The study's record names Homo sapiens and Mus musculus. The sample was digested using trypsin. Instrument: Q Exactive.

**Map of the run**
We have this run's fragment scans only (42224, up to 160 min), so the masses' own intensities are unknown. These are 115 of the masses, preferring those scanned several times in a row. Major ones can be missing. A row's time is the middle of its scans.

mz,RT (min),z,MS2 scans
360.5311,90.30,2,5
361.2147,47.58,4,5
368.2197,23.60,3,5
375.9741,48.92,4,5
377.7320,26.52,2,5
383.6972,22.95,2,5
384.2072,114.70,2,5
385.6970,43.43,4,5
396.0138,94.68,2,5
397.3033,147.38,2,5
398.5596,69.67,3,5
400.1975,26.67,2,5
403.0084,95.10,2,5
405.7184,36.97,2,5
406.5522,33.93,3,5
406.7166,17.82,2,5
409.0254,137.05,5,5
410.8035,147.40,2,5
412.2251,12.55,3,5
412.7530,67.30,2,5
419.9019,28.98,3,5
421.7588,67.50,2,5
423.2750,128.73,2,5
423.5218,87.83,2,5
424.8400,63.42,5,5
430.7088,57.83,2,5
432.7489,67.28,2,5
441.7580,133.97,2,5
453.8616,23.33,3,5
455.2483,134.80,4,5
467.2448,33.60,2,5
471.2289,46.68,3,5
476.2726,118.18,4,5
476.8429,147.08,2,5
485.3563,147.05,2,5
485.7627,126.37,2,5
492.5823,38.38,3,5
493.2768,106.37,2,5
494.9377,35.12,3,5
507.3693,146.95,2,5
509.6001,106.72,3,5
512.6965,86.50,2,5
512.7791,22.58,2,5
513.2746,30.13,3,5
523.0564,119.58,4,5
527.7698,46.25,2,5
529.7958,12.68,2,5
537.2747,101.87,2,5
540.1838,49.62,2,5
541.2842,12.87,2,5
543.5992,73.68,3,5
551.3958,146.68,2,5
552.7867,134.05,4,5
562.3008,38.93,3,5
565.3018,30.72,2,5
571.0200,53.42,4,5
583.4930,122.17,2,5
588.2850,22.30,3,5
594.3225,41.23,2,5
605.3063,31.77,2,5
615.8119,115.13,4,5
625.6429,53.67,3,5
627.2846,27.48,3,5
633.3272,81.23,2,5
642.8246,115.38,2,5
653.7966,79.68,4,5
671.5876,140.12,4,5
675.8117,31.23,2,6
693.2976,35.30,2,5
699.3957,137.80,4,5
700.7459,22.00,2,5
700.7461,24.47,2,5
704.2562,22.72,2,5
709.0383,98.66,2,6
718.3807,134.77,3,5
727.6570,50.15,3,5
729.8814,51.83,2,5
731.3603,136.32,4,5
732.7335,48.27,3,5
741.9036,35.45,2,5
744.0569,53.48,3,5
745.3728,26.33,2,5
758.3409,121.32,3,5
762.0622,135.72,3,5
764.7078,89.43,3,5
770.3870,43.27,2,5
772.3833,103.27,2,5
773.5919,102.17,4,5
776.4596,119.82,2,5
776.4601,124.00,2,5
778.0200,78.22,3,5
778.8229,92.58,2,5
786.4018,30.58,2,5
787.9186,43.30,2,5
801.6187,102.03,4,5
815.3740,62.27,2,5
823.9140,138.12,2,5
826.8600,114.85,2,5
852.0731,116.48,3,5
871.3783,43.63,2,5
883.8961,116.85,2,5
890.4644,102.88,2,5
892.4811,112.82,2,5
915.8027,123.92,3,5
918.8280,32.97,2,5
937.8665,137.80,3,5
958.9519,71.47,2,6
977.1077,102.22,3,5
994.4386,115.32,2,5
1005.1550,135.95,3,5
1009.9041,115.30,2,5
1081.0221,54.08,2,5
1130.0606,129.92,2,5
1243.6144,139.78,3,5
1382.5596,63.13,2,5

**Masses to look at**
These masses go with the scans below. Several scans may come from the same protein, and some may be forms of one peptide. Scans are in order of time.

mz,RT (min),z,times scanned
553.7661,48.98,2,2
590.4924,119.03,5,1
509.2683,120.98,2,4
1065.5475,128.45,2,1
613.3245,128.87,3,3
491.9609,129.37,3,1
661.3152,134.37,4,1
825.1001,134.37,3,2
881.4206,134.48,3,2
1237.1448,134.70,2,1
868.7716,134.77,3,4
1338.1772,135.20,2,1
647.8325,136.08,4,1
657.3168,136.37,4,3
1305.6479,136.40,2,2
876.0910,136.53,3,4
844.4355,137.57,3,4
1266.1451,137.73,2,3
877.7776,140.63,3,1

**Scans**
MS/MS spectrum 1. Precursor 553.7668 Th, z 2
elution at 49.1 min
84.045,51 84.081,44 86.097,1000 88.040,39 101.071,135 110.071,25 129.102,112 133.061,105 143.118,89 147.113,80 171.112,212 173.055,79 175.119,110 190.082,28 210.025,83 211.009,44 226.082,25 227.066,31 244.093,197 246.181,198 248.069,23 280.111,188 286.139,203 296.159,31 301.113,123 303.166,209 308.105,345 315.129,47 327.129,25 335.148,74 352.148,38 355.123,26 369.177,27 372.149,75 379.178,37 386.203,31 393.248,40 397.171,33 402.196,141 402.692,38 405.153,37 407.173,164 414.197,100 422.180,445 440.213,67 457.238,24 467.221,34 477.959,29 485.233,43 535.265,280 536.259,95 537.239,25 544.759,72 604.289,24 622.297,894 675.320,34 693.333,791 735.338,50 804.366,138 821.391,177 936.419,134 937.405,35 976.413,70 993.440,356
Assigned peaks: 175.119 [y1]; 335.148 [y2]; 422.180 [y3]; 535.265 [y4]; 622.297 [y5]; 693.333 [y6]; 821.391 [y7]; 936.419 [y8]; 993.440 [y9]; 171.112 [b2]; 286.139 [b3]; 414.197 [b4]; 485.233 [b5]; 405.153 [y3-NH3]; 604.289 [y5-H2O]; 675.320 [y6-H2O]; 804.366 [y7-NH3]; 402.196 [y7-H2O^2]; 976.413 [y9-NH3]; 397.171 [b4-NH3]; 467.221 [b5-H2O]; 143.118 [a2]; 386.203 [a4]; 457.238 [a5]; 544.759 [precursor-H2O^2]; 173.055 [int GD]; 244.093 [int DQ]; 248.069 [int SC[+57.0215]]; 301.113 [int GDQ]; 315.129 [int DQA]; 372.149 [int GDQA]; 84.045 [Q-NH3 immonium]; 86.097 [L/I immonium]; 88.040 [D immonium]; 101.071 [Q immonium]
Top hit: LGDQASISC[+57.0215]R (confidence 0.99)
Protein: IgE L chain kappa (A0A0D5ZY64, Mus musculus)

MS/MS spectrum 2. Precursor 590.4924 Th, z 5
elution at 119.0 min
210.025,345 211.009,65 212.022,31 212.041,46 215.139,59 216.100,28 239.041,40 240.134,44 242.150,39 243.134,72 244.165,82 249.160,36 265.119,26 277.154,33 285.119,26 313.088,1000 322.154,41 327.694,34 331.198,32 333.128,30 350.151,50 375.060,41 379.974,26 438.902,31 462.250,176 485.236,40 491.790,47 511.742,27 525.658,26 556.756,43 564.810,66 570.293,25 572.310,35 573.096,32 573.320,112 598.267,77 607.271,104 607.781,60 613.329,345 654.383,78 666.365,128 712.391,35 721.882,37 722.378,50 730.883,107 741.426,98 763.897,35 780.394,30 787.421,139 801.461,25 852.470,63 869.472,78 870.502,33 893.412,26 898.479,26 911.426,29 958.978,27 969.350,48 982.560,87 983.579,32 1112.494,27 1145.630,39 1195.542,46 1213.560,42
Assigned peaks: 244.165 [y2]; 331.198 [y3]; 613.329 [y6]; 741.426 [y7]; 869.472 [y8]; 982.560 [y9]; 491.790 [y9^2]; 1145.630 [y10]; 573.320 [y10^2]; 666.365 [y11^2]; 730.883 [y12^2]; 787.421 [y13^2]; 852.470 [y8-NH3]; 564.810 [y10-NH3^2]; 721.882 [y12-H2O^2]; 722.378 [y12-NH3^2]; 285.119 [b3-H2O]; 485.236 [b5-H2O]; 1195.542 [b12-NH3]; 598.267 [b12-NH3^2]; 893.412 [b16-H2O^2]
Top hit: SSQSIVHSNGNTYLEWYLQKPGQSPK (confidence 0.90)
Protein: IgE L chain kappa (A0A0D5ZY64, Mus musculus)

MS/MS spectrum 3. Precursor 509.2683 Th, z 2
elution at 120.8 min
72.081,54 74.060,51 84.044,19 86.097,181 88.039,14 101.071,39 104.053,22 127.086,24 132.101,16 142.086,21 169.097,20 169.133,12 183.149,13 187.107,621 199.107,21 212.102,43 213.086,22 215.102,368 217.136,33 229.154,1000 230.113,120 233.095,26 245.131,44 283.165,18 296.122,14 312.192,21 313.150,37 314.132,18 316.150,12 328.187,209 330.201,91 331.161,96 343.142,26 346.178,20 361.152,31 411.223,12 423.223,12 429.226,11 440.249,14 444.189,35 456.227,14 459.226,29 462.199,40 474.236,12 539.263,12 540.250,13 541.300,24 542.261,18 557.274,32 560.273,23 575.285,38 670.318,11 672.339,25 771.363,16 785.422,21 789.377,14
Assigned peaks: 132.101 [y1]; 229.154 [y2]; 330.201 [y3]; 215.102 [b2]; 328.187 [b3]; 459.226 [b4]; 560.273 [b5]; 789.377 [b7]; 312.192 [y3-H2O]; 440.249 [y4-H2O]; 541.300 [y5-H2O]; 672.339 [y6-H2O]; 785.422 [y7-H2O]; 542.261 [b5-H2O]; 670.318 [b6-H2O]; 771.363 [b7-H2O]; 88.039 [a1]; 187.107 [a2]; 199.107 [int TP]; 212.102 [int TQ-H2O]; 217.136 [int LM-CO]; 230.113 [int TQ]; 233.095 [int MT]; 245.131 [int LM]; 313.150 [int TQT-H2O]; 331.161 [int TQT]; 343.142 [int MTQ-H2O]; 346.178 [int LMT]; 361.152 [int MTQ]; 462.199 [int MTQT]; 474.236 [int LMTQ]; 72.081 [V immonium]; 74.060 [T immonium]; 84.044 [Q-NH3 immonium]; 86.097 [L/I immonium]; 101.071 [Q immonium]; 104.053 [M immonium]
Top hit: DVLMTQTPL (confidence 0.99)
Protein: IgE L chain kappa (A0A0D5ZY64, Mus musculus)

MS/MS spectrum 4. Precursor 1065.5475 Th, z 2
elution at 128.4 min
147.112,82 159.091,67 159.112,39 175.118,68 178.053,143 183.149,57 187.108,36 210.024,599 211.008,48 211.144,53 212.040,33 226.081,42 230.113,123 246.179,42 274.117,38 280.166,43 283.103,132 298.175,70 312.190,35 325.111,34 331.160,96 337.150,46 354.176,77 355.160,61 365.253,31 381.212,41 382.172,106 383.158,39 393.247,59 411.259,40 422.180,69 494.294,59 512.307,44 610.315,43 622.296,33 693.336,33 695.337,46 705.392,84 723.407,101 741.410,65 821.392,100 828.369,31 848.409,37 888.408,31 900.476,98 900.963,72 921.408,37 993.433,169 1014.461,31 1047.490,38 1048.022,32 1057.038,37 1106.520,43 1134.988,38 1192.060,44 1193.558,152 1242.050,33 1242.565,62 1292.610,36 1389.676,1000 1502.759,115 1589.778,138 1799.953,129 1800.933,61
Relative to scan 1, the neutral mass is about 1023.56 Da heavier. Shared peaks include that scan's y1, y3, y5, y6, y7 and y9.
Assigned peaks: 175.118 [y1]; 422.180 [y3]; 622.296 [y5]; 693.336 [y6]; 821.392 [y7]; 993.433 [y9]; 1106.520 [y10]; 1193.558 [y11]; 1292.610 [y12]; 1389.676 [y13]; 695.337 [y13^2]; 1502.759 [y14]; 1589.778 [y15]; 900.476 [y17^2]; 230.113 [b2]; 331.160 [b3]; 741.410 [b7]; 610.315 [b6-H2O]; 723.407 [b7-H2O]; 1057.038 [precursor-NH3^2]; 159.112 [int VS-CO]; 183.149 [int PL-CO]; 187.108 [int VS]; 211.144 [int PL]; 280.166 [int PLS-H2O]; 298.175 [int PLS]; 312.190 [int TPL]; 411.259 [int PLSL]
Top hit: TQTPLSLPVSLGDQASISC[+57.0215]R (confidence 0.99)
Protein: IgE L chain kappa (A0A0D5ZY64, Mus musculus)

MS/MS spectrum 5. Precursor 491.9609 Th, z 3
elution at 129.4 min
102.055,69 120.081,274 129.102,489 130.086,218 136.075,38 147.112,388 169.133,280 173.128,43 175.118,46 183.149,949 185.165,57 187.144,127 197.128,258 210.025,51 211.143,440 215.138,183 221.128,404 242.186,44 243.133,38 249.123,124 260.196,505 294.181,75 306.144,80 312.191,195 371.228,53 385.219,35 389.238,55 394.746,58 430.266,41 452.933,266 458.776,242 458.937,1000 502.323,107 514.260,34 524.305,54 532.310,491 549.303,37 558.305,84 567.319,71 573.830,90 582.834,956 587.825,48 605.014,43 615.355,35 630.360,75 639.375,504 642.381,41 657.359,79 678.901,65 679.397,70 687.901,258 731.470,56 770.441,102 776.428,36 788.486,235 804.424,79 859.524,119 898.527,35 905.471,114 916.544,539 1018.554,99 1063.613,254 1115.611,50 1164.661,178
Assigned peaks: 147.112 [y1]; 260.196 [y2]; 389.238 [y3]; 502.323 [y4]; 731.470 [y6]; 788.486 [y7]; 394.746 [y7^2]; 859.524 [y8]; 430.266 [y8^2]; 916.544 [y9]; 458.776 [y9^2]; 1063.613 [y10]; 532.310 [y10^2]; 1164.661 [y11]; 582.834 [y11^2]; 639.375 [y12^2]; 687.901 [y13^2]; 458.937 [y13^3]; 197.128 [b2]; 615.355 [b6]; 129.102 [y1-H2O]; 130.086 [y1-NH3]; 242.186 [y2-H2O]; 371.228 [y3-H2O]; 898.527 [y9-H2O]; 573.830 [y11-H2O^2]; 678.901 [y13-H2O^2]; 169.133 [a2]; 183.149 [int PL-CO]; 187.144 [int LT-CO]; 211.143 [int PL]; 215.138 [int LT]; 221.128 [int TF-CO]; 243.133 [int LE]; 249.123 [int TF]; 294.181 [int PLT-H2O]; 306.144 [int TFG]; 312.191 [int PLT]; 102.055 [E immonium]; 120.081 [F immonium]; 679.397 [y13-H2O^2 M+1]
Top hit: VPLTFGAGTKLELK (confidence 0.99)
Protein: IgE L chain kappa (A0A0D5ZY64, Mus musculus)

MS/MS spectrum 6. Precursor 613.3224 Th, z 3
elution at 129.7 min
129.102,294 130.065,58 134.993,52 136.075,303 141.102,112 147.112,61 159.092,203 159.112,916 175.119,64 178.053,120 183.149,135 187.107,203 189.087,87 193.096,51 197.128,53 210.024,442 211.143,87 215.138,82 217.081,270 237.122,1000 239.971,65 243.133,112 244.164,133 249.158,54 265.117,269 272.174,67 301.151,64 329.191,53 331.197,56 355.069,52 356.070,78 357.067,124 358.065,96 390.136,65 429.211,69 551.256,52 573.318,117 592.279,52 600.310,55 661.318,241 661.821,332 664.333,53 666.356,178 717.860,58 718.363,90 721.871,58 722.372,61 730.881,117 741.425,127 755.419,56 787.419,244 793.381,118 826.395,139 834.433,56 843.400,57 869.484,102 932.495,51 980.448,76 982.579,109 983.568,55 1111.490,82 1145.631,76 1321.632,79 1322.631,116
Relative to scan 2, this peptide measures about 1110.48 Da lighter. Shared peaks include that scan's y7, y8, y9, y10, y10^2, y11^2, y12^2 and y13^2.
Assigned peaks: 147.112 [y1]; 244.164 [y2]; 331.197 [y3]; 741.425 [y7]; 869.484 [y8]; 982.579 [y9]; 1145.631 [y10]; 573.318 [y10^2]; 666.356 [y11^2]; 730.881 [y12^2]; 787.419 [y13^2]; 265.117 [b2]; 129.102 [y1-H2O]; 721.871 [y12-H2O^2]; 722.372 [y12-NH3^2]; 237.122 [a2]; 429.211 [int LEW]; 592.279 [int YLEW]; 136.075 [Y immonium]; 159.092 [W immonium]
Top hit: TYLEWYLQKPGQSPK (confidence 0.99)
Protein: IgE L chain kappa (A0A0D5ZY64, Mus musculus)

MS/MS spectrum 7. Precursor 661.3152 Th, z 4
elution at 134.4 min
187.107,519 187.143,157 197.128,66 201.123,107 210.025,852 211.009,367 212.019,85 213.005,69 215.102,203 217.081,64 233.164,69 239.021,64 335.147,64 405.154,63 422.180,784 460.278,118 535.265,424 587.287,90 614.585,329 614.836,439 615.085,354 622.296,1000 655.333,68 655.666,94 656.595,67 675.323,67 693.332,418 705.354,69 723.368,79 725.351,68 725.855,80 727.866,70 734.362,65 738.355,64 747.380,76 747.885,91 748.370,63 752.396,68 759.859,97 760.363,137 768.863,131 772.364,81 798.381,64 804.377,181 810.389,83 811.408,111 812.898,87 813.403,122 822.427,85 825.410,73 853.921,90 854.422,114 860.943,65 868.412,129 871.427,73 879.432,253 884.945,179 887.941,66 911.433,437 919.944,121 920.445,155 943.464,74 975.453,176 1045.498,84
Assigned peaks: 335.147 [y2]; 422.180 [y3]; 535.265 [y4]; 622.296 [y5]; 693.332 [y6]; 215.102 [b2]; 405.154 [y3-NH3]; 675.323 [y6-H2O]; 187.107 [a2]
Top hit: DVLM[+15.9949]TQTPLSLPVSLGDQASISC[+57.0215]R with a calcium ion in place of two protons (+37.947 Da); the site is not settled (confidence 0.40)
Protein: IgE L chain kappa (A0A0D5ZY64, Mus musculus), if the peptide is right

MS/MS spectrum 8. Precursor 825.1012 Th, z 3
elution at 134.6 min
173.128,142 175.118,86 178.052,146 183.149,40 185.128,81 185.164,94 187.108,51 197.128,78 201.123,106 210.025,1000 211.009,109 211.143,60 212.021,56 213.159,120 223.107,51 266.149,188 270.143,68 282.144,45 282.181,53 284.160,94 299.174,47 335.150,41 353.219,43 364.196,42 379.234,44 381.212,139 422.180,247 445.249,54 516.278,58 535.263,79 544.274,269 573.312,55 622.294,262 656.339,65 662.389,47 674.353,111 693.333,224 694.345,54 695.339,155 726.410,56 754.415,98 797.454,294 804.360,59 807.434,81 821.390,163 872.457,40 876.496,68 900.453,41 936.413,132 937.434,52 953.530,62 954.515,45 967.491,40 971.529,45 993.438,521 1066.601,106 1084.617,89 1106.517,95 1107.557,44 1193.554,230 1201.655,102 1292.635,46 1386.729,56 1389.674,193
Against scan 4, the neutral mass is about 343.20 Da heavier. Shared peaks include scan 4's y6, y7, y9, y10, y11, y12, y13 and y13^2. Moved by the same mass: that scan's b2 to 573.312 (b5 here), b3 to 674.353 (b6 here), b7 to 1084.617 (b10 here).
Assigned peaks: 175.118 [y1]; 335.150 [y2]; 422.180 [y3]; 535.263 [y4]; 622.294 [y5]; 693.333 [y6]; 821.390 [y7]; 936.413 [y8]; 993.438 [y9]; 1106.517 [y10]; 1193.554 [y11]; 1292.635 [y12]; 1389.674 [y13]; 695.339 [y13^2]; 900.453 [y17^2]; 213.159 [b2]; 445.249 [b4]; 573.312 [b5]; 674.353 [b6]; 971.529 [b9]; 1084.617 [b10]; 804.360 [y7-NH3]; 656.339 [b6-H2O]; 1066.601 [b10-H2O]; 185.164 [a2]; 173.128 [int LS-CO]; 183.149 [int PL-CO]; 187.108 [int VS]; 197.128 [int PV]; 201.123 [int LS]; 211.143 [int PL]; 266.149 [int PVS-H2O]; 284.160 [int PVS]
Top hit: VLMTQTPLSLPVSLGDQASISC[+57.0215]R (confidence 0.99)
Protein: IgE L chain kappa (A0A0D5ZY64, Mus musculus)

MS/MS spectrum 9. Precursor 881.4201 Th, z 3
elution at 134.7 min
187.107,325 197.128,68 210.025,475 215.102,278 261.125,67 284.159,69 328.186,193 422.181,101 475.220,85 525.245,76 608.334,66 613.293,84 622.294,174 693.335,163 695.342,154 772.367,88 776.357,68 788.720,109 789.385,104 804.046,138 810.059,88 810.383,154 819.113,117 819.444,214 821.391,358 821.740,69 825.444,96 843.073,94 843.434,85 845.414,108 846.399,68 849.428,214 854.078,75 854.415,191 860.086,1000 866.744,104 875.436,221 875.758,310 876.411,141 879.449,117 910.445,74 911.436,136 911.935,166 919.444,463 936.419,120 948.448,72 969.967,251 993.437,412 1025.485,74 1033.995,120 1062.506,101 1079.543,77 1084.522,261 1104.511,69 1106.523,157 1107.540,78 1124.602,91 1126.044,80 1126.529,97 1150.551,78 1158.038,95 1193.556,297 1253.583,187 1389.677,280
Assigned peaks: no assignments
Top hit: no peptide assigned

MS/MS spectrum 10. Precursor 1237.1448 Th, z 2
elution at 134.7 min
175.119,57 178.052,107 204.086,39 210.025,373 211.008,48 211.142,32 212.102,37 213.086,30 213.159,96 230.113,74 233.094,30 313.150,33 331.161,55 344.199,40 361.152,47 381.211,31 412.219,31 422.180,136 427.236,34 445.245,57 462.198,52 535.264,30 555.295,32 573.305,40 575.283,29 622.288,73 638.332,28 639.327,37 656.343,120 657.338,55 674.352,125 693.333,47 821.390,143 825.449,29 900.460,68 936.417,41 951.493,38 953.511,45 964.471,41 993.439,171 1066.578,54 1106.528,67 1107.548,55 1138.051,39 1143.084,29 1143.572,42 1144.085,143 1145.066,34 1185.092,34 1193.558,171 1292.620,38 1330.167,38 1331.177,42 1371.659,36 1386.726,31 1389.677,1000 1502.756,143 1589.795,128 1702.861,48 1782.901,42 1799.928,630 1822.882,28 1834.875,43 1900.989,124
Same neutral mass as scan 8, in a different charge state and at about the same time. The peaks in common include that scan's y7, y8, y9, y10, y11, y12, y13 and y17^2.
Assigned peaks: 175.119 [y1]; 422.180 [y3]; 535.264 [y4]; 693.333 [y6]; 821.390 [y7]; 936.417 [y8]; 993.439 [y9]; 1106.528 [y10]; 1193.558 [y11]; 1292.620 [y12]; 1389.677 [y13]; 1502.756 [y14]; 1589.795 [y15]; 1702.861 [y16]; 1799.928 [y17]; 900.460 [y17^2]; 1900.989 [y18]; 213.159 [b2]; 344.199 [b3]; 445.245 [b4]; 573.305 [b5]; 674.352 [b6]; 1371.659 [y13-H2O]; 1782.901 [y17-NH3]; 427.236 [b4-H2O]; 555.295 [b5-H2O]; 656.343 [b6-H2O]; 953.511 [b9-H2O]; 211.142 [int PL]; 212.102 [int TQ-H2O]; 230.113 [int TQ]; 233.094 [int MT]; 313.150 [int TQT-H2O]; 331.161 [int TQT]; 361.152 [int MTQ]; 462.198 [int MTQT]
Top hit: VLMTQTPLSLPVSLGDQASISC[+57.0215]R (confidence 0.99)
Protein: IgE L chain kappa (A0A0D5ZY64, Mus musculus)

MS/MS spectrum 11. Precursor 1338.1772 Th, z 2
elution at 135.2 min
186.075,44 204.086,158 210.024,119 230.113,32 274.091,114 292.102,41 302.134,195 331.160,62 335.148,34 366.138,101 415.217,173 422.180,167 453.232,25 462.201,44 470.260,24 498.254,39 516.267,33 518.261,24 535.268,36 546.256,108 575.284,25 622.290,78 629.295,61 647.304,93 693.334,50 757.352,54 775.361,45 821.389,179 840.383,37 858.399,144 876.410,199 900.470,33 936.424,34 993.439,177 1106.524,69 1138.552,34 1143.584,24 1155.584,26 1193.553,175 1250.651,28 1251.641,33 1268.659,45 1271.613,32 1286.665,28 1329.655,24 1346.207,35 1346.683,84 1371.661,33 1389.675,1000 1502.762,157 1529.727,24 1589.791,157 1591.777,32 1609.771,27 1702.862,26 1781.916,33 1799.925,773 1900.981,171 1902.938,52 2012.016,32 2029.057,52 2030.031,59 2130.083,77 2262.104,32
Against scan 8, this peptide measures about 202.06 Da heavier. Recurring here: that scan's y6, y7, y8, y9, y10, y11, y13 and y17^2. Moved by the same mass: that scan's b2 to 415.217 (b4 here), b4 to 647.304 (b6 here), b5 to 775.361 (b7 here), b6 to 876.410 (b8 here), b10 to 1286.665 (b12 here).
Assigned peaks: 335.148 [y2]; 422.180 [y3]; 535.268 [y4]; 622.290 [y5]; 693.334 [y6]; 821.389 [y7]; 936.424 [y8]; 993.439 [y9]; 1106.524 [y10]; 1193.553 [y11]; 1389.675 [y13]; 1502.762 [y14]; 1589.791 [y15]; 1702.862 [y16]; 1799.925 [y17]; 900.470 [y17^2]; 1900.981 [y18]; 2029.057 [y19]; 2130.083 [y20]; 302.134 [b3]; 415.217 [b4]; 546.256 [b5]; 647.304 [b6]; 775.361 [b7]; 876.410 [b8]; 1286.665 [b12]; 1371.661 [y13-H2O]; 1781.916 [y17-H2O]; 2012.016 [y19-NH3]; 629.295 [b6-H2O]; 757.352 [b7-H2O]; 858.399 [b8-H2O]; 1268.659 [b12-H2O]; 518.261 [a5]; 1329.655 [precursor-NH3^2]; 230.113 [int TQ]; 331.160 [int TQT]; 462.201 [int MTQT]
Top hit: SDVLMTQTPLSLPVSLGDQASISC[+57.0215]R (confidence 0.99)
Protein: IgE L chain kappa (A0A0D5ZY64, Mus musculus)

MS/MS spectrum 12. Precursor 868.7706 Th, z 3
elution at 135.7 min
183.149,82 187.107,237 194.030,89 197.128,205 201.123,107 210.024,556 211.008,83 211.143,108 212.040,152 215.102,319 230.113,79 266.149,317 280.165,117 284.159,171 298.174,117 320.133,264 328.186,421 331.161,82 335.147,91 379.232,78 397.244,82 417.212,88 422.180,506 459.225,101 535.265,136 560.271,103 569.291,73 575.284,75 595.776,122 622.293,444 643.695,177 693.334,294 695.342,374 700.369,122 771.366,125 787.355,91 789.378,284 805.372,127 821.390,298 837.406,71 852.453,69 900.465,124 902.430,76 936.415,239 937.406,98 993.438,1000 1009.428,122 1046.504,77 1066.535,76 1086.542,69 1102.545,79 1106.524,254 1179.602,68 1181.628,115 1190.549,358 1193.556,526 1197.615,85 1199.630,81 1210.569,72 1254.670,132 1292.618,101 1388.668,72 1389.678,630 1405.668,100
Assigned peaks: 335.147 [y2]; 422.180 [y3]; 535.265 [y4]; 622.293 [y5]; 693.334 [y6]; 821.390 [y7]; 936.415 [y8]; 993.438 [y9]; 1106.524 [y10]; 1193.556 [y11]; 1292.618 [y12]; 1389.678 [y13]; 695.342 [y13^2]; 900.465 [y17^2]; 215.102 [b2]; 328.186 [b3]; 805.372 [b7]; 902.430 [b8]; 1102.545 [b10]; 787.355 [b7-H2O]; 1197.615 [b11-H2O]; 187.107 [a2]; 183.149 [int PL-CO]; 197.128 [int PV]; 201.123 [int LS]; 211.143 [int PL]; 230.113 [int TQ]; 266.149 [int PVS-H2O]; 280.165 [int PLS-H2O]; 284.159 [int PVS]; 298.174 [int PLS]; 331.161 [int TQT]; 397.244 [int SLPV]; 569.291 [int PVSLGD]
Top hit: DVLM[+15.9949]TQTPLSLPVSLGDQASISC[+57.0215]R (confidence 0.45) / DVLMTQTP[+15.9949]LSLPVSLGDQASISC[+57.0215]R (confidence 0.20)
Protein: IgE L chain kappa (A0A0D5ZY64, Mus musculus), if the peptide is right

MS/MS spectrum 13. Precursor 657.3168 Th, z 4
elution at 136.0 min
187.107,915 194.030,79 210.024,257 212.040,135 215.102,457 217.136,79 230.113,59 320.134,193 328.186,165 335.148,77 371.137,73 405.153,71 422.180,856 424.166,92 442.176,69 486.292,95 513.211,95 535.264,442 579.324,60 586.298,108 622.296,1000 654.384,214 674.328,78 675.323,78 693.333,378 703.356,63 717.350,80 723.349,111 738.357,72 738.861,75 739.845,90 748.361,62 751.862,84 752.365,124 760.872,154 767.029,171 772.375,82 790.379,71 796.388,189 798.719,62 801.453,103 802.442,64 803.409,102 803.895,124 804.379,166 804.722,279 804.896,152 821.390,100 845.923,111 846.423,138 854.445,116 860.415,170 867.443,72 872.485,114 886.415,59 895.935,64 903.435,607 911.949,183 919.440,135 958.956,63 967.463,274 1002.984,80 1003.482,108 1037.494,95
Assigned peaks: 335.148 [y2]; 422.180 [y3]; 535.264 [y4]; 622.296 [y5]; 693.333 [y6]; 821.390 [y7]; 919.440 [y17^2]; 215.102 [b2]; 328.186 [b3]; 405.153 [y3-NH3]; 675.323 [y6-H2O]; 187.107 [a2]; 230.113 [int TQ]
Top hit: DVLMTQTPLSLPVSLGDQASISC[+57.0215]R with a calcium ion in place of two protons (+37.947 Da); the site is not settled (confidence 0.40)
Protein: IgE L chain kappa (A0A0D5ZY64, Mus musculus), if the peptide is right

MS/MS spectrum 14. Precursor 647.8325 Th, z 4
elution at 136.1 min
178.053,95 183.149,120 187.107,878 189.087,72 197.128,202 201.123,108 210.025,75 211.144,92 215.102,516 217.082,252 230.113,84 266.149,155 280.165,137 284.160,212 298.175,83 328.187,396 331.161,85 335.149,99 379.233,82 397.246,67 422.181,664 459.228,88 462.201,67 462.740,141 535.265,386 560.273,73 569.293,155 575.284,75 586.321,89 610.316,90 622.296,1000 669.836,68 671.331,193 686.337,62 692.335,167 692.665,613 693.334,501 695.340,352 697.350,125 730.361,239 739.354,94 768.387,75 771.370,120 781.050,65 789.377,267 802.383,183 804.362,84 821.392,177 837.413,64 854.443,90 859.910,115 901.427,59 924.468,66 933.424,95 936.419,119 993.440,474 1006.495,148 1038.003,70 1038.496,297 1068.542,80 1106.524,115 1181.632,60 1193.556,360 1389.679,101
Against scan 4, this peptide measures about 458.22 Da heavier. Shared peaks include scan 4's y5, y6, y7, y9, y10, y11, y13 and y13^2. Shifted by that mass: scan 4's b3 to 789.377 (b7 here).
Assigned peaks: 335.149 [y2]; 422.181 [y3]; 535.265 [y4]; 622.296 [y5]; 693.334 [y6]; 821.392 [y7]; 936.419 [y8]; 993.440 [y9]; 1106.524 [y10]; 1193.556 [y11]; 1389.679 [y13]; 695.340 [y13^2]; 328.187 [b3]; 459.228 [b4]; 560.273 [b5]; 789.377 [b7]; 804.362 [y7-NH3]; 686.337 [y13-H2O^2]; 771.370 [b7-H2O]; 1068.542 [b10-H2O]; 1181.632 [b11-H2O]; 201.123 [a2]; 183.149 [int PL-CO]; 187.107 [int VS]; 197.128 [int PV]; 211.144 [int PL]; 230.113 [int TQ]; 266.149 [int PVS-H2O]; 280.165 [int PLS-H2O]; 284.160 [int PVS]; 298.175 [int PLS]; 331.161 [int TQT]; 397.246 [int SLPV]; 462.201 [int MTQT]; 569.293 [int PVSLGD]
Top hit: DIVMTQTPLSLPVSLGDQASISC[+57.0215]R (confidence 0.60) / DVLMTQTPLSLPVSLGDQASISC[+57.0215]R (confidence 0.30)

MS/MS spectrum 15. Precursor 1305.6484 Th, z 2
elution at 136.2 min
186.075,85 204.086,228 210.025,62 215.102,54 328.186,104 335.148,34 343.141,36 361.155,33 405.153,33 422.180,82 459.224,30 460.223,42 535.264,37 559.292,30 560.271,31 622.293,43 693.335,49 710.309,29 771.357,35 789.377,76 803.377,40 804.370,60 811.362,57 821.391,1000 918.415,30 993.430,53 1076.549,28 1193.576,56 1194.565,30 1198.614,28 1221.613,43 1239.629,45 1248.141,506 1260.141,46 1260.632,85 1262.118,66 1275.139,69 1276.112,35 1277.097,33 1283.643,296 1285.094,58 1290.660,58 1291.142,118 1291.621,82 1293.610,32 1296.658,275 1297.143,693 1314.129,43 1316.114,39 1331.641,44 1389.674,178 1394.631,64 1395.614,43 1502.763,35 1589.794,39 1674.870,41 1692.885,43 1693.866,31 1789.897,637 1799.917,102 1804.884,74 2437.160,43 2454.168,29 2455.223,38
Assigned peaks: no assignments
Top hit: not identified

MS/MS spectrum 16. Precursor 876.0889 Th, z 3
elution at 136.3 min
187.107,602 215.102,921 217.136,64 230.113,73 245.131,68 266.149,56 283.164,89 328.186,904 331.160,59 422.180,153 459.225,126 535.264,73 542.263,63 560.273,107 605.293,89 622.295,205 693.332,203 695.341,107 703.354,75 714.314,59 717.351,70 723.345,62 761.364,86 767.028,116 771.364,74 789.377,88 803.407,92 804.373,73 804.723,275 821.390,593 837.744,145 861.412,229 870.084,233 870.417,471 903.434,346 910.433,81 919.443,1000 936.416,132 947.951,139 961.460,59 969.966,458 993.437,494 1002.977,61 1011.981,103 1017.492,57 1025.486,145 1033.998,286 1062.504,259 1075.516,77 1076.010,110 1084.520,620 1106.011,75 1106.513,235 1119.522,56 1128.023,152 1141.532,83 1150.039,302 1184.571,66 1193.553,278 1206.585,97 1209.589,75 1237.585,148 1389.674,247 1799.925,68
Assigned peaks: no assignments
Top hit: no reliable match

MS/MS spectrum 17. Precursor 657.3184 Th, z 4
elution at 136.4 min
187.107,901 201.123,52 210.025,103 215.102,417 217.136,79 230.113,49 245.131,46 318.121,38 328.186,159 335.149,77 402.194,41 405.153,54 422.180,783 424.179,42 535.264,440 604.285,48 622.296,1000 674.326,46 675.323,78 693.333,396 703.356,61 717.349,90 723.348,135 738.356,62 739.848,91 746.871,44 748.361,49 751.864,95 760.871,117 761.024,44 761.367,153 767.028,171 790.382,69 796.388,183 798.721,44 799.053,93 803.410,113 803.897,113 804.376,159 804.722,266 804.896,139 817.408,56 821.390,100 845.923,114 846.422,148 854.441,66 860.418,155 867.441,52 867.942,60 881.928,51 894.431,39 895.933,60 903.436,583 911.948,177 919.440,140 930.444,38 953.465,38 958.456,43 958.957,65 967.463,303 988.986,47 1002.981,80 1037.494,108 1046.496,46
Assigned peaks: 335.149 [y2]; 422.180 [y3]; 535.264 [y4]; 622.296 [y5]; 693.333 [y6]; 821.390 [y7]; 919.440 [y17^2]; 215.102 [b2]; 328.186 [b3]; 318.121 [y2-NH3]; 405.153 [y3-NH3]; 604.285 [y5-H2O]; 675.323 [y6-H2O]; 402.194 [y7-H2O^2]; 187.107 [a2]; 201.123 [int LS]; 217.136 [int LM-CO]; 230.113 [int TQ]; 245.131 [int LM]
Top hit: DVLMTQTPLSLPVSLGDQASISC[+57.0215]R with a calcium ion in place of two protons (+37.947 Da); the site is not settled (confidence 0.40)
Protein: IgE L chain kappa (A0A0D5ZY64, Mus musculus), if the peptide is right

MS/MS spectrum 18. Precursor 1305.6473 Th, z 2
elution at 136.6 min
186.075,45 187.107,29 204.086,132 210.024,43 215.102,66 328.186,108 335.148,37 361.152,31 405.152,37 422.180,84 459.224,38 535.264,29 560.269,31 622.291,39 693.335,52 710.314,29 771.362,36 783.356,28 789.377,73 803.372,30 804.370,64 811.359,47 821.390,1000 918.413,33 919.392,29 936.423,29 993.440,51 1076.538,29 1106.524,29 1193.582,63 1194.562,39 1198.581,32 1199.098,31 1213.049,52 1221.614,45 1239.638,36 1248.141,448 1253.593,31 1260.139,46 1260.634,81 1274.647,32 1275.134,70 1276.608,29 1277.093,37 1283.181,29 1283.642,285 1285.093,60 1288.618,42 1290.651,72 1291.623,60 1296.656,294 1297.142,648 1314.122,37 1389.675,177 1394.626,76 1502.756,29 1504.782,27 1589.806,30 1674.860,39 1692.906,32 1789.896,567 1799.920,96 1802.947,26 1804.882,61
Assigned peaks: no assignments
Top hit: no confident match

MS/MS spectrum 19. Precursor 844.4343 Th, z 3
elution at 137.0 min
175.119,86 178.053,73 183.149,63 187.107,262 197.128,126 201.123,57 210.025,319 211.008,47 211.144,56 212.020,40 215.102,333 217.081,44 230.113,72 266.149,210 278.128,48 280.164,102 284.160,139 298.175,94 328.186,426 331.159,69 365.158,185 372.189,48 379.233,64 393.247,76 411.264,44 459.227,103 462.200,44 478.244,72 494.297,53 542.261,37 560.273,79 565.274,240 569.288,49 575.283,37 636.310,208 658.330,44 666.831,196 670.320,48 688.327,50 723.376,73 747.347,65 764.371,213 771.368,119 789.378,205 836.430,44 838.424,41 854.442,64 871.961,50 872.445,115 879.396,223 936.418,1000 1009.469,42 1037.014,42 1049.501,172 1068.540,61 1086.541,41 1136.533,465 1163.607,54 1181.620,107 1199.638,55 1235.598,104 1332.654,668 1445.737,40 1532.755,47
Relative to scan 11, this peptide measures about 144.06 Da lighter. Moved by the same mass: scan 11's y3 to 278.128 (y2 here), y11 to 1049.501 (y10 here), y15 to 1445.737 (y14 here).
Assigned peaks: 175.119 [y1]; 278.128 [y2]; 365.158 [y3]; 478.244 [y4]; 565.274 [y5]; 636.310 [y6]; 764.371 [y7]; 879.396 [y8]; 936.418 [y9]; 1049.501 [y10]; 1136.533 [y11]; 1235.598 [y12]; 1332.654 [y13]; 666.831 [y13^2]; 1445.737 [y14]; 723.376 [y14^2]; 1532.755 [y15]; 871.961 [y17^2]; 215.102 [b2]; 328.186 [b3]; 459.227 [b4]; 560.273 [b5]; 688.327 [b6]; 789.378 [b7]; 1086.541 [b10]; 1199.638 [b11]; 747.347 [y7-NH3]; 542.261 [b5-H2O]; 670.320 [b6-H2O]; 771.368 [b7-H2O]; 1068.540 [b10-H2O]; 1181.620 [b11-H2O]; 187.107 [a2]; 838.424 [precursor-H2O^3]; 183.149 [int PL-CO]; 197.128 [int PV]; 201.123 [int LS]; 211.144 [int PL]; 230.113 [int TQ]; 266.149 [int PVS-H2O]; 280.164 [int PLS-H2O]; 284.160 [int PVS]; 298.175 [int PLS]; 331.159 [int TQT]; 462.200 [int MTQT]; 569.288 [int PVSLGD]
Top hit: DVLMTQTPLSLPVSLGDQASISCR (confidence 0.99)
Protein: IgE L chain kappa (A0A0D5ZY64, Mus musculus)

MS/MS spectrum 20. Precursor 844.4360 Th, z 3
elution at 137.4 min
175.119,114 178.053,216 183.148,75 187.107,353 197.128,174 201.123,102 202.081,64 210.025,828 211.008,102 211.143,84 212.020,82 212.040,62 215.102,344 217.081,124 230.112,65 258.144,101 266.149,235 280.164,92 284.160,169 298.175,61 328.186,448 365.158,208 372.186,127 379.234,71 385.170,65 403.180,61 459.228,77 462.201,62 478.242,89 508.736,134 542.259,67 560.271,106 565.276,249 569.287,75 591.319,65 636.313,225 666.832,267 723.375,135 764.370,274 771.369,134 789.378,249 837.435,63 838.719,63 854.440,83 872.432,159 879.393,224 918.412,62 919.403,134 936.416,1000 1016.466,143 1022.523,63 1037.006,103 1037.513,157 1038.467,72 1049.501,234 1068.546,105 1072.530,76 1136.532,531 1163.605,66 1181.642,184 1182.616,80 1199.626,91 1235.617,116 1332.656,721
The same precursor as scan 19 and at about the same time. The peaks in common include scan 19's y7, y8, y9, y10, y11, y13, y13^2 and y14^2.
Assigned peaks: 175.119 [y1]; 365.158 [y3]; 478.242 [y4]; 565.276 [y5]; 636.313 [y6]; 764.370 [y7]; 879.393 [y8]; 936.416 [y9]; 1049.501 [y10]; 1136.532 [y11]; 1332.656 [y13]; 666.832 [y13^2]; 723.375 [y14^2]; 215.102 [b2]; 328.186 [b3]; 459.228 [b4]; 560.271 [b5]; 789.378 [b7]; 1199.626 [b11]; 918.412 [y9-H2O]; 542.259 [b5-H2O]; 771.369 [b7-H2O]; 1068.546 [b10-H2O]; 1182.616 [b11-NH3]; 187.107 [a2]; 183.148 [int PL-CO]; 197.128 [int PV]; 201.123 [int LS]; 211.143 [int PL]; 230.112 [int TQ]; 258.144 [int SLG]; 266.149 [int PVS-H2O]; 280.164 [int PLS-H2O]; 284.160 [int PVS]; 298.175 [int PLS]; 462.201 [int MTQT]; 569.287 [int PVSLGD]
Top hit: DVLMTQTPLSLPVSLGDQASISCR (confidence 0.99)
Protein: IgE L chain kappa (A0A0D5ZY64, Mus musculus)

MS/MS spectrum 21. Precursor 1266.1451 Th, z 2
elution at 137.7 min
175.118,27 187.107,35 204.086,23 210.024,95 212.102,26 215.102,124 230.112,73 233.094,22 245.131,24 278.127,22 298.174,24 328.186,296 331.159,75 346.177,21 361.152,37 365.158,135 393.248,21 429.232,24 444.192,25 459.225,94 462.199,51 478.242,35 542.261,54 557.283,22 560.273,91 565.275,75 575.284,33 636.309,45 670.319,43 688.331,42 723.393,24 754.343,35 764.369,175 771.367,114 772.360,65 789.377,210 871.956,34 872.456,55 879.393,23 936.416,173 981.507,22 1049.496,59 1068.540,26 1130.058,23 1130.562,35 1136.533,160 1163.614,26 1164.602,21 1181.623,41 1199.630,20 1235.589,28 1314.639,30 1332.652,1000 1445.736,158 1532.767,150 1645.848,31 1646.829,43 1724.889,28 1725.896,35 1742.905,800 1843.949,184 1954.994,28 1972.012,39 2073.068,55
The same neutral mass as scan 19, at another charge. Recurring here: that scan's y9, y10, y11, y12, y13, y14, y15 and y17^2.
Assigned peaks: 175.118 [y1]; 278.127 [y2]; 365.158 [y3]; 478.242 [y4]; 565.275 [y5]; 636.309 [y6]; 764.369 [y7]; 879.393 [y8]; 936.416 [y9]; 1049.496 [y10]; 1136.533 [y11]; 1235.589 [y12]; 1332.652 [y13]; 1445.736 [y14]; 1532.767 [y15]; 1645.848 [y16]; 1742.905 [y17]; 871.956 [y17^2]; 1843.949 [y18]; 1972.012 [y19]; 2073.068 [y20]; 215.102 [b2]; 328.186 [b3]; 459.225 [b4]; 560.273 [b5]; 688.331 [b6]; 789.377 [b7]; 1199.630 [b11]; 1314.639 [y13-H2O]; 1724.889 [y17-H2O]; 1954.994 [y19-NH3]; 542.261 [b5-H2O]; 670.319 [b6-H2O]; 771.367 [b7-H2O]; 981.507 [b9-H2O]; 1068.540 [b10-H2O]; 1181.623 [b11-H2O]; 187.107 [a2]; 212.102 [int TQ-H2O]; 230.112 [int TQ]; 233.094 [int MT]; 245.131 [int LM]; 298.174 [int PLS]; 331.159 [int TQT]; 346.177 [int LMT]; 361.152 [int MTQ]; 462.199 [int MTQT]; 872.456 [y17^2 M+1]; 1725.896 [y17-H2O M+1]
Top hit: DVLMTQTPLSLPVSLGDQASISCR (confidence 0.99)
Protein: IgE L chain kappa (A0A0D5ZY64, Mus musculus)

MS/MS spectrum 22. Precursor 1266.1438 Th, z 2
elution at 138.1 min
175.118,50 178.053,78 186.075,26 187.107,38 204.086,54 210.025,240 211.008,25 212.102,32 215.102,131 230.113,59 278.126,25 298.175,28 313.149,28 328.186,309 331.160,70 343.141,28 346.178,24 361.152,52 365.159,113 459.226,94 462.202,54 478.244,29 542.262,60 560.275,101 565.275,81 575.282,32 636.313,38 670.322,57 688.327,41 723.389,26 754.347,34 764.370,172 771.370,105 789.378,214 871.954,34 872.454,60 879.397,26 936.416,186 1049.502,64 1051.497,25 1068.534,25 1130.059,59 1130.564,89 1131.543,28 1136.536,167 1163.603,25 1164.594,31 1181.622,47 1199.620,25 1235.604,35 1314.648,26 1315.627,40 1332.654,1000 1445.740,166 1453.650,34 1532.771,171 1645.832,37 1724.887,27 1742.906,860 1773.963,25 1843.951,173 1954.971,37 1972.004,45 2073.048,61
The same precursor as scan 21 and at about the same time. Shared peaks include that scan's y13, y14, y15, y17, y17^2, y18, y19 and y20.
Assigned peaks: 175.118 [y1]; 278.126 [y2]; 365.159 [y3]; 478.244 [y4]; 565.275 [y5]; 636.313 [y6]; 764.370 [y7]; 879.397 [y8]; 936.416 [y9]; 1049.502 [y10]; 1136.536 [y11]; 1235.604 [y12]; 1332.654 [y13]; 1445.740 [y14]; 1532.771 [y15]; 1742.906 [y17]; 871.954 [y17^2]; 1843.951 [y18]; 1972.004 [y19]; 2073.048 [y20]; 215.102 [b2]; 328.186 [b3]; 459.226 [b4]; 560.275 [b5]; 688.327 [b6]; 789.378 [b7]; 1199.620 [b11]; 1314.648 [y13-H2O]; 1315.627 [y13-NH3]; 1724.887 [y17-H2O]; 1954.971 [y19-NH3]; 542.262 [b5-H2O]; 670.322 [b6-H2O]; 771.370 [b7-H2O]; 1068.534 [b10-H2O]; 1181.622 [b11-H2O]; 187.107 [a2]; 212.102 [int TQ-H2O]; 230.113 [int TQ]; 298.175 [int PLS]; 313.149 [int TQT-H2O]; 331.160 [int TQT]; 343.141 [int MTQ-H2O]; 346.178 [int LMT]; 361.152 [int MTQ]; 462.202 [int MTQT]; 872.454 [y17^2 M+1]
Top hit: DVLMTQTPLSLPVSLGDQASISCR (confidence 0.99)
Protein: IgE L chain kappa (A0A0D5ZY64, Mus musculus)

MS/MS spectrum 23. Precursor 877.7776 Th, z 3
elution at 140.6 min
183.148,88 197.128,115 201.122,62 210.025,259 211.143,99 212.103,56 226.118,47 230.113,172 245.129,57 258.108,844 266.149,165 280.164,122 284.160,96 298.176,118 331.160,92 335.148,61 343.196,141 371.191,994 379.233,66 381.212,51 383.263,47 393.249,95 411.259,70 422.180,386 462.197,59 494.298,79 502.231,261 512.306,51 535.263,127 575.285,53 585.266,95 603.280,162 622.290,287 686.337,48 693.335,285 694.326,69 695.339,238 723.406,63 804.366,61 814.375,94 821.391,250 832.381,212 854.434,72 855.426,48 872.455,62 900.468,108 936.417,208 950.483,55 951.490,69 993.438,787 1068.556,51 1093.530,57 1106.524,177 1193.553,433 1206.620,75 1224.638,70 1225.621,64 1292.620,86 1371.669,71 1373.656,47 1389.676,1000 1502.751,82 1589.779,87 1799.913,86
Against scan 11, this peptide measures about 44.03 Da lighter. The peaks in common include that scan's y9, y10, y11, y13, y14, y15, y17 and y17^2. Shifted by that mass: that scan's b3 to 258.108 (b2 here), b4 to 371.191 (b3 here), b5 to 502.231 (b4 here), b6 to 603.280 (b5 here), b8 to 832.381 (b7 here).
Assigned peaks: 335.148 [y2]; 422.180 [y3]; 535.263 [y4]; 622.290 [y5]; 693.335 [y6]; 821.391 [y7]; 936.417 [y8]; 993.438 [y9]; 1106.524 [y10]; 1193.553 [y11]; 1292.620 [y12]; 1389.676 [y13]; 695.339 [y13^2]; 1502.751 [y14]; 1589.779 [y15]; 1799.913 [y17]; 900.468 [y17^2]; 258.108 [b2]; 371.191 [b3]; 502.231 [b4]; 603.280 [b5]; 832.381 [b7]; 804.366 [y7-NH3]; 1371.669 [y13-H2O]; 686.337 [y13-H2O^2]; 585.266 [b5-H2O]; 814.375 [b7-H2O]; 230.113 [a2]; 343.196 [a3]; 575.285 [a5]; 183.148 [int PL-CO]; 197.128 [int PV]; 201.122 [int LS]; 211.143 [int PL]; 245.129 [int LM]; 266.149 [int PVS-H2O]; 280.164 [int PLS-H2O]; 284.160 [int PVS]; 298.176 [int PLS]; 331.160 [int TQT]; 411.259 [int PLSL]; 462.197 [int MTQT]
Top hit: [+43.0058]-DVLMTQTPLSLPVSLGDQASISC[+57.0215]R (confidence 0.90)
Protein: IgE L chain kappa (A0A0D5ZY64, Mus musculus)

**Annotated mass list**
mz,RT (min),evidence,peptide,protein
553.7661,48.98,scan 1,LGDQASISC[+57.0215]R,IgE L chain kappa (A0A0D5ZY64)
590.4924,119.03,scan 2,SSQSIVHSNGNTYLEWYLQKPGQSPK,IgE L chain kappa (A0A0D5ZY64)
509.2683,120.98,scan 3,DVLMTQTPL,IgE L chain kappa (A0A0D5ZY64)
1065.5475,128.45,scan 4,TQTPLSLPVSLGDQASISC[+57.0215]R,IgE L chain kappa (A0A0D5ZY64)
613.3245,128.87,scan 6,TYLEWYLQKPGQSPK,IgE L chain kappa (A0A0D5ZY64)
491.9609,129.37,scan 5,VPLTFGAGTKLELK,IgE L chain kappa (A0A0D5ZY64)
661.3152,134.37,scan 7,"DVLM[+15.9949]TQTPLSLPVSLGDQASISC[+57.0215]R, carrying a calcium ion in place of two protons (+37.947 Da) at an undetermined site (only a guess)","IgE L chain kappa (A0A0D5ZY64), if the peptide is right"
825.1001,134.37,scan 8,VLMTQTPLSLPVSLGDQASISC[+57.0215]R,IgE L chain kappa (A0A0D5ZY64)
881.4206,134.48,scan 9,unassigned,-
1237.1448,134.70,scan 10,VLMTQTPLSLPVSLGDQASISC[+57.0215]R,IgE L chain kappa (A0A0D5ZY64)
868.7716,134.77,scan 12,DVLM[+15.9949]TQTPLSLPVSLGDQASISC[+57.0215]R (only a guess),"IgE L chain kappa (A0A0D5ZY64), if the peptide is right"
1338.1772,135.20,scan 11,SDVLMTQTPLSLPVSLGDQASISC[+57.0215]R,IgE L chain kappa (A0A0D5ZY64)
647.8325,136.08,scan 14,DIVMTQTPLSLPVSLGDQASISC[+57.0215]R (uncertain),-
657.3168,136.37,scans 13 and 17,"DVLMTQTPLSLPVSLGDQASISC[+57.0215]R and a calcium ion in place of two protons (+37.947 Da), position not fixed by the fragments (only a guess)","IgE L chain kappa (A0A0D5ZY64), if the peptide is right"
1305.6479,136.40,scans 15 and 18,unassigned,-
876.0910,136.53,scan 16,unassigned,-
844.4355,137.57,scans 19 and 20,DVLMTQTPLSLPVSLGDQASISCR,IgE L chain kappa (A0A0D5ZY64)
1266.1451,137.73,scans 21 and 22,DVLMTQTPLSLPVSLGDQASISCR,IgE L chain kappa (A0A0D5ZY64)
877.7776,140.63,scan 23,[+43.0058]-DVLMTQTPLSLPVSLGDQASISC[+57.0215]R,IgE L chain kappa (A0A0D5ZY64)

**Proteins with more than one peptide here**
- Scans 1, 2, 3, 4, 5, 6, 8, 10, 11, 19, 20, 21, 22 and 23: 9 peptides of IgE L chain kappa (A0A0D5ZY64, Mus musculus). These scans cover residues 19-69 and 118-131 of its 238 residues. Scans 7, 12, 13 and 17 may belong here too.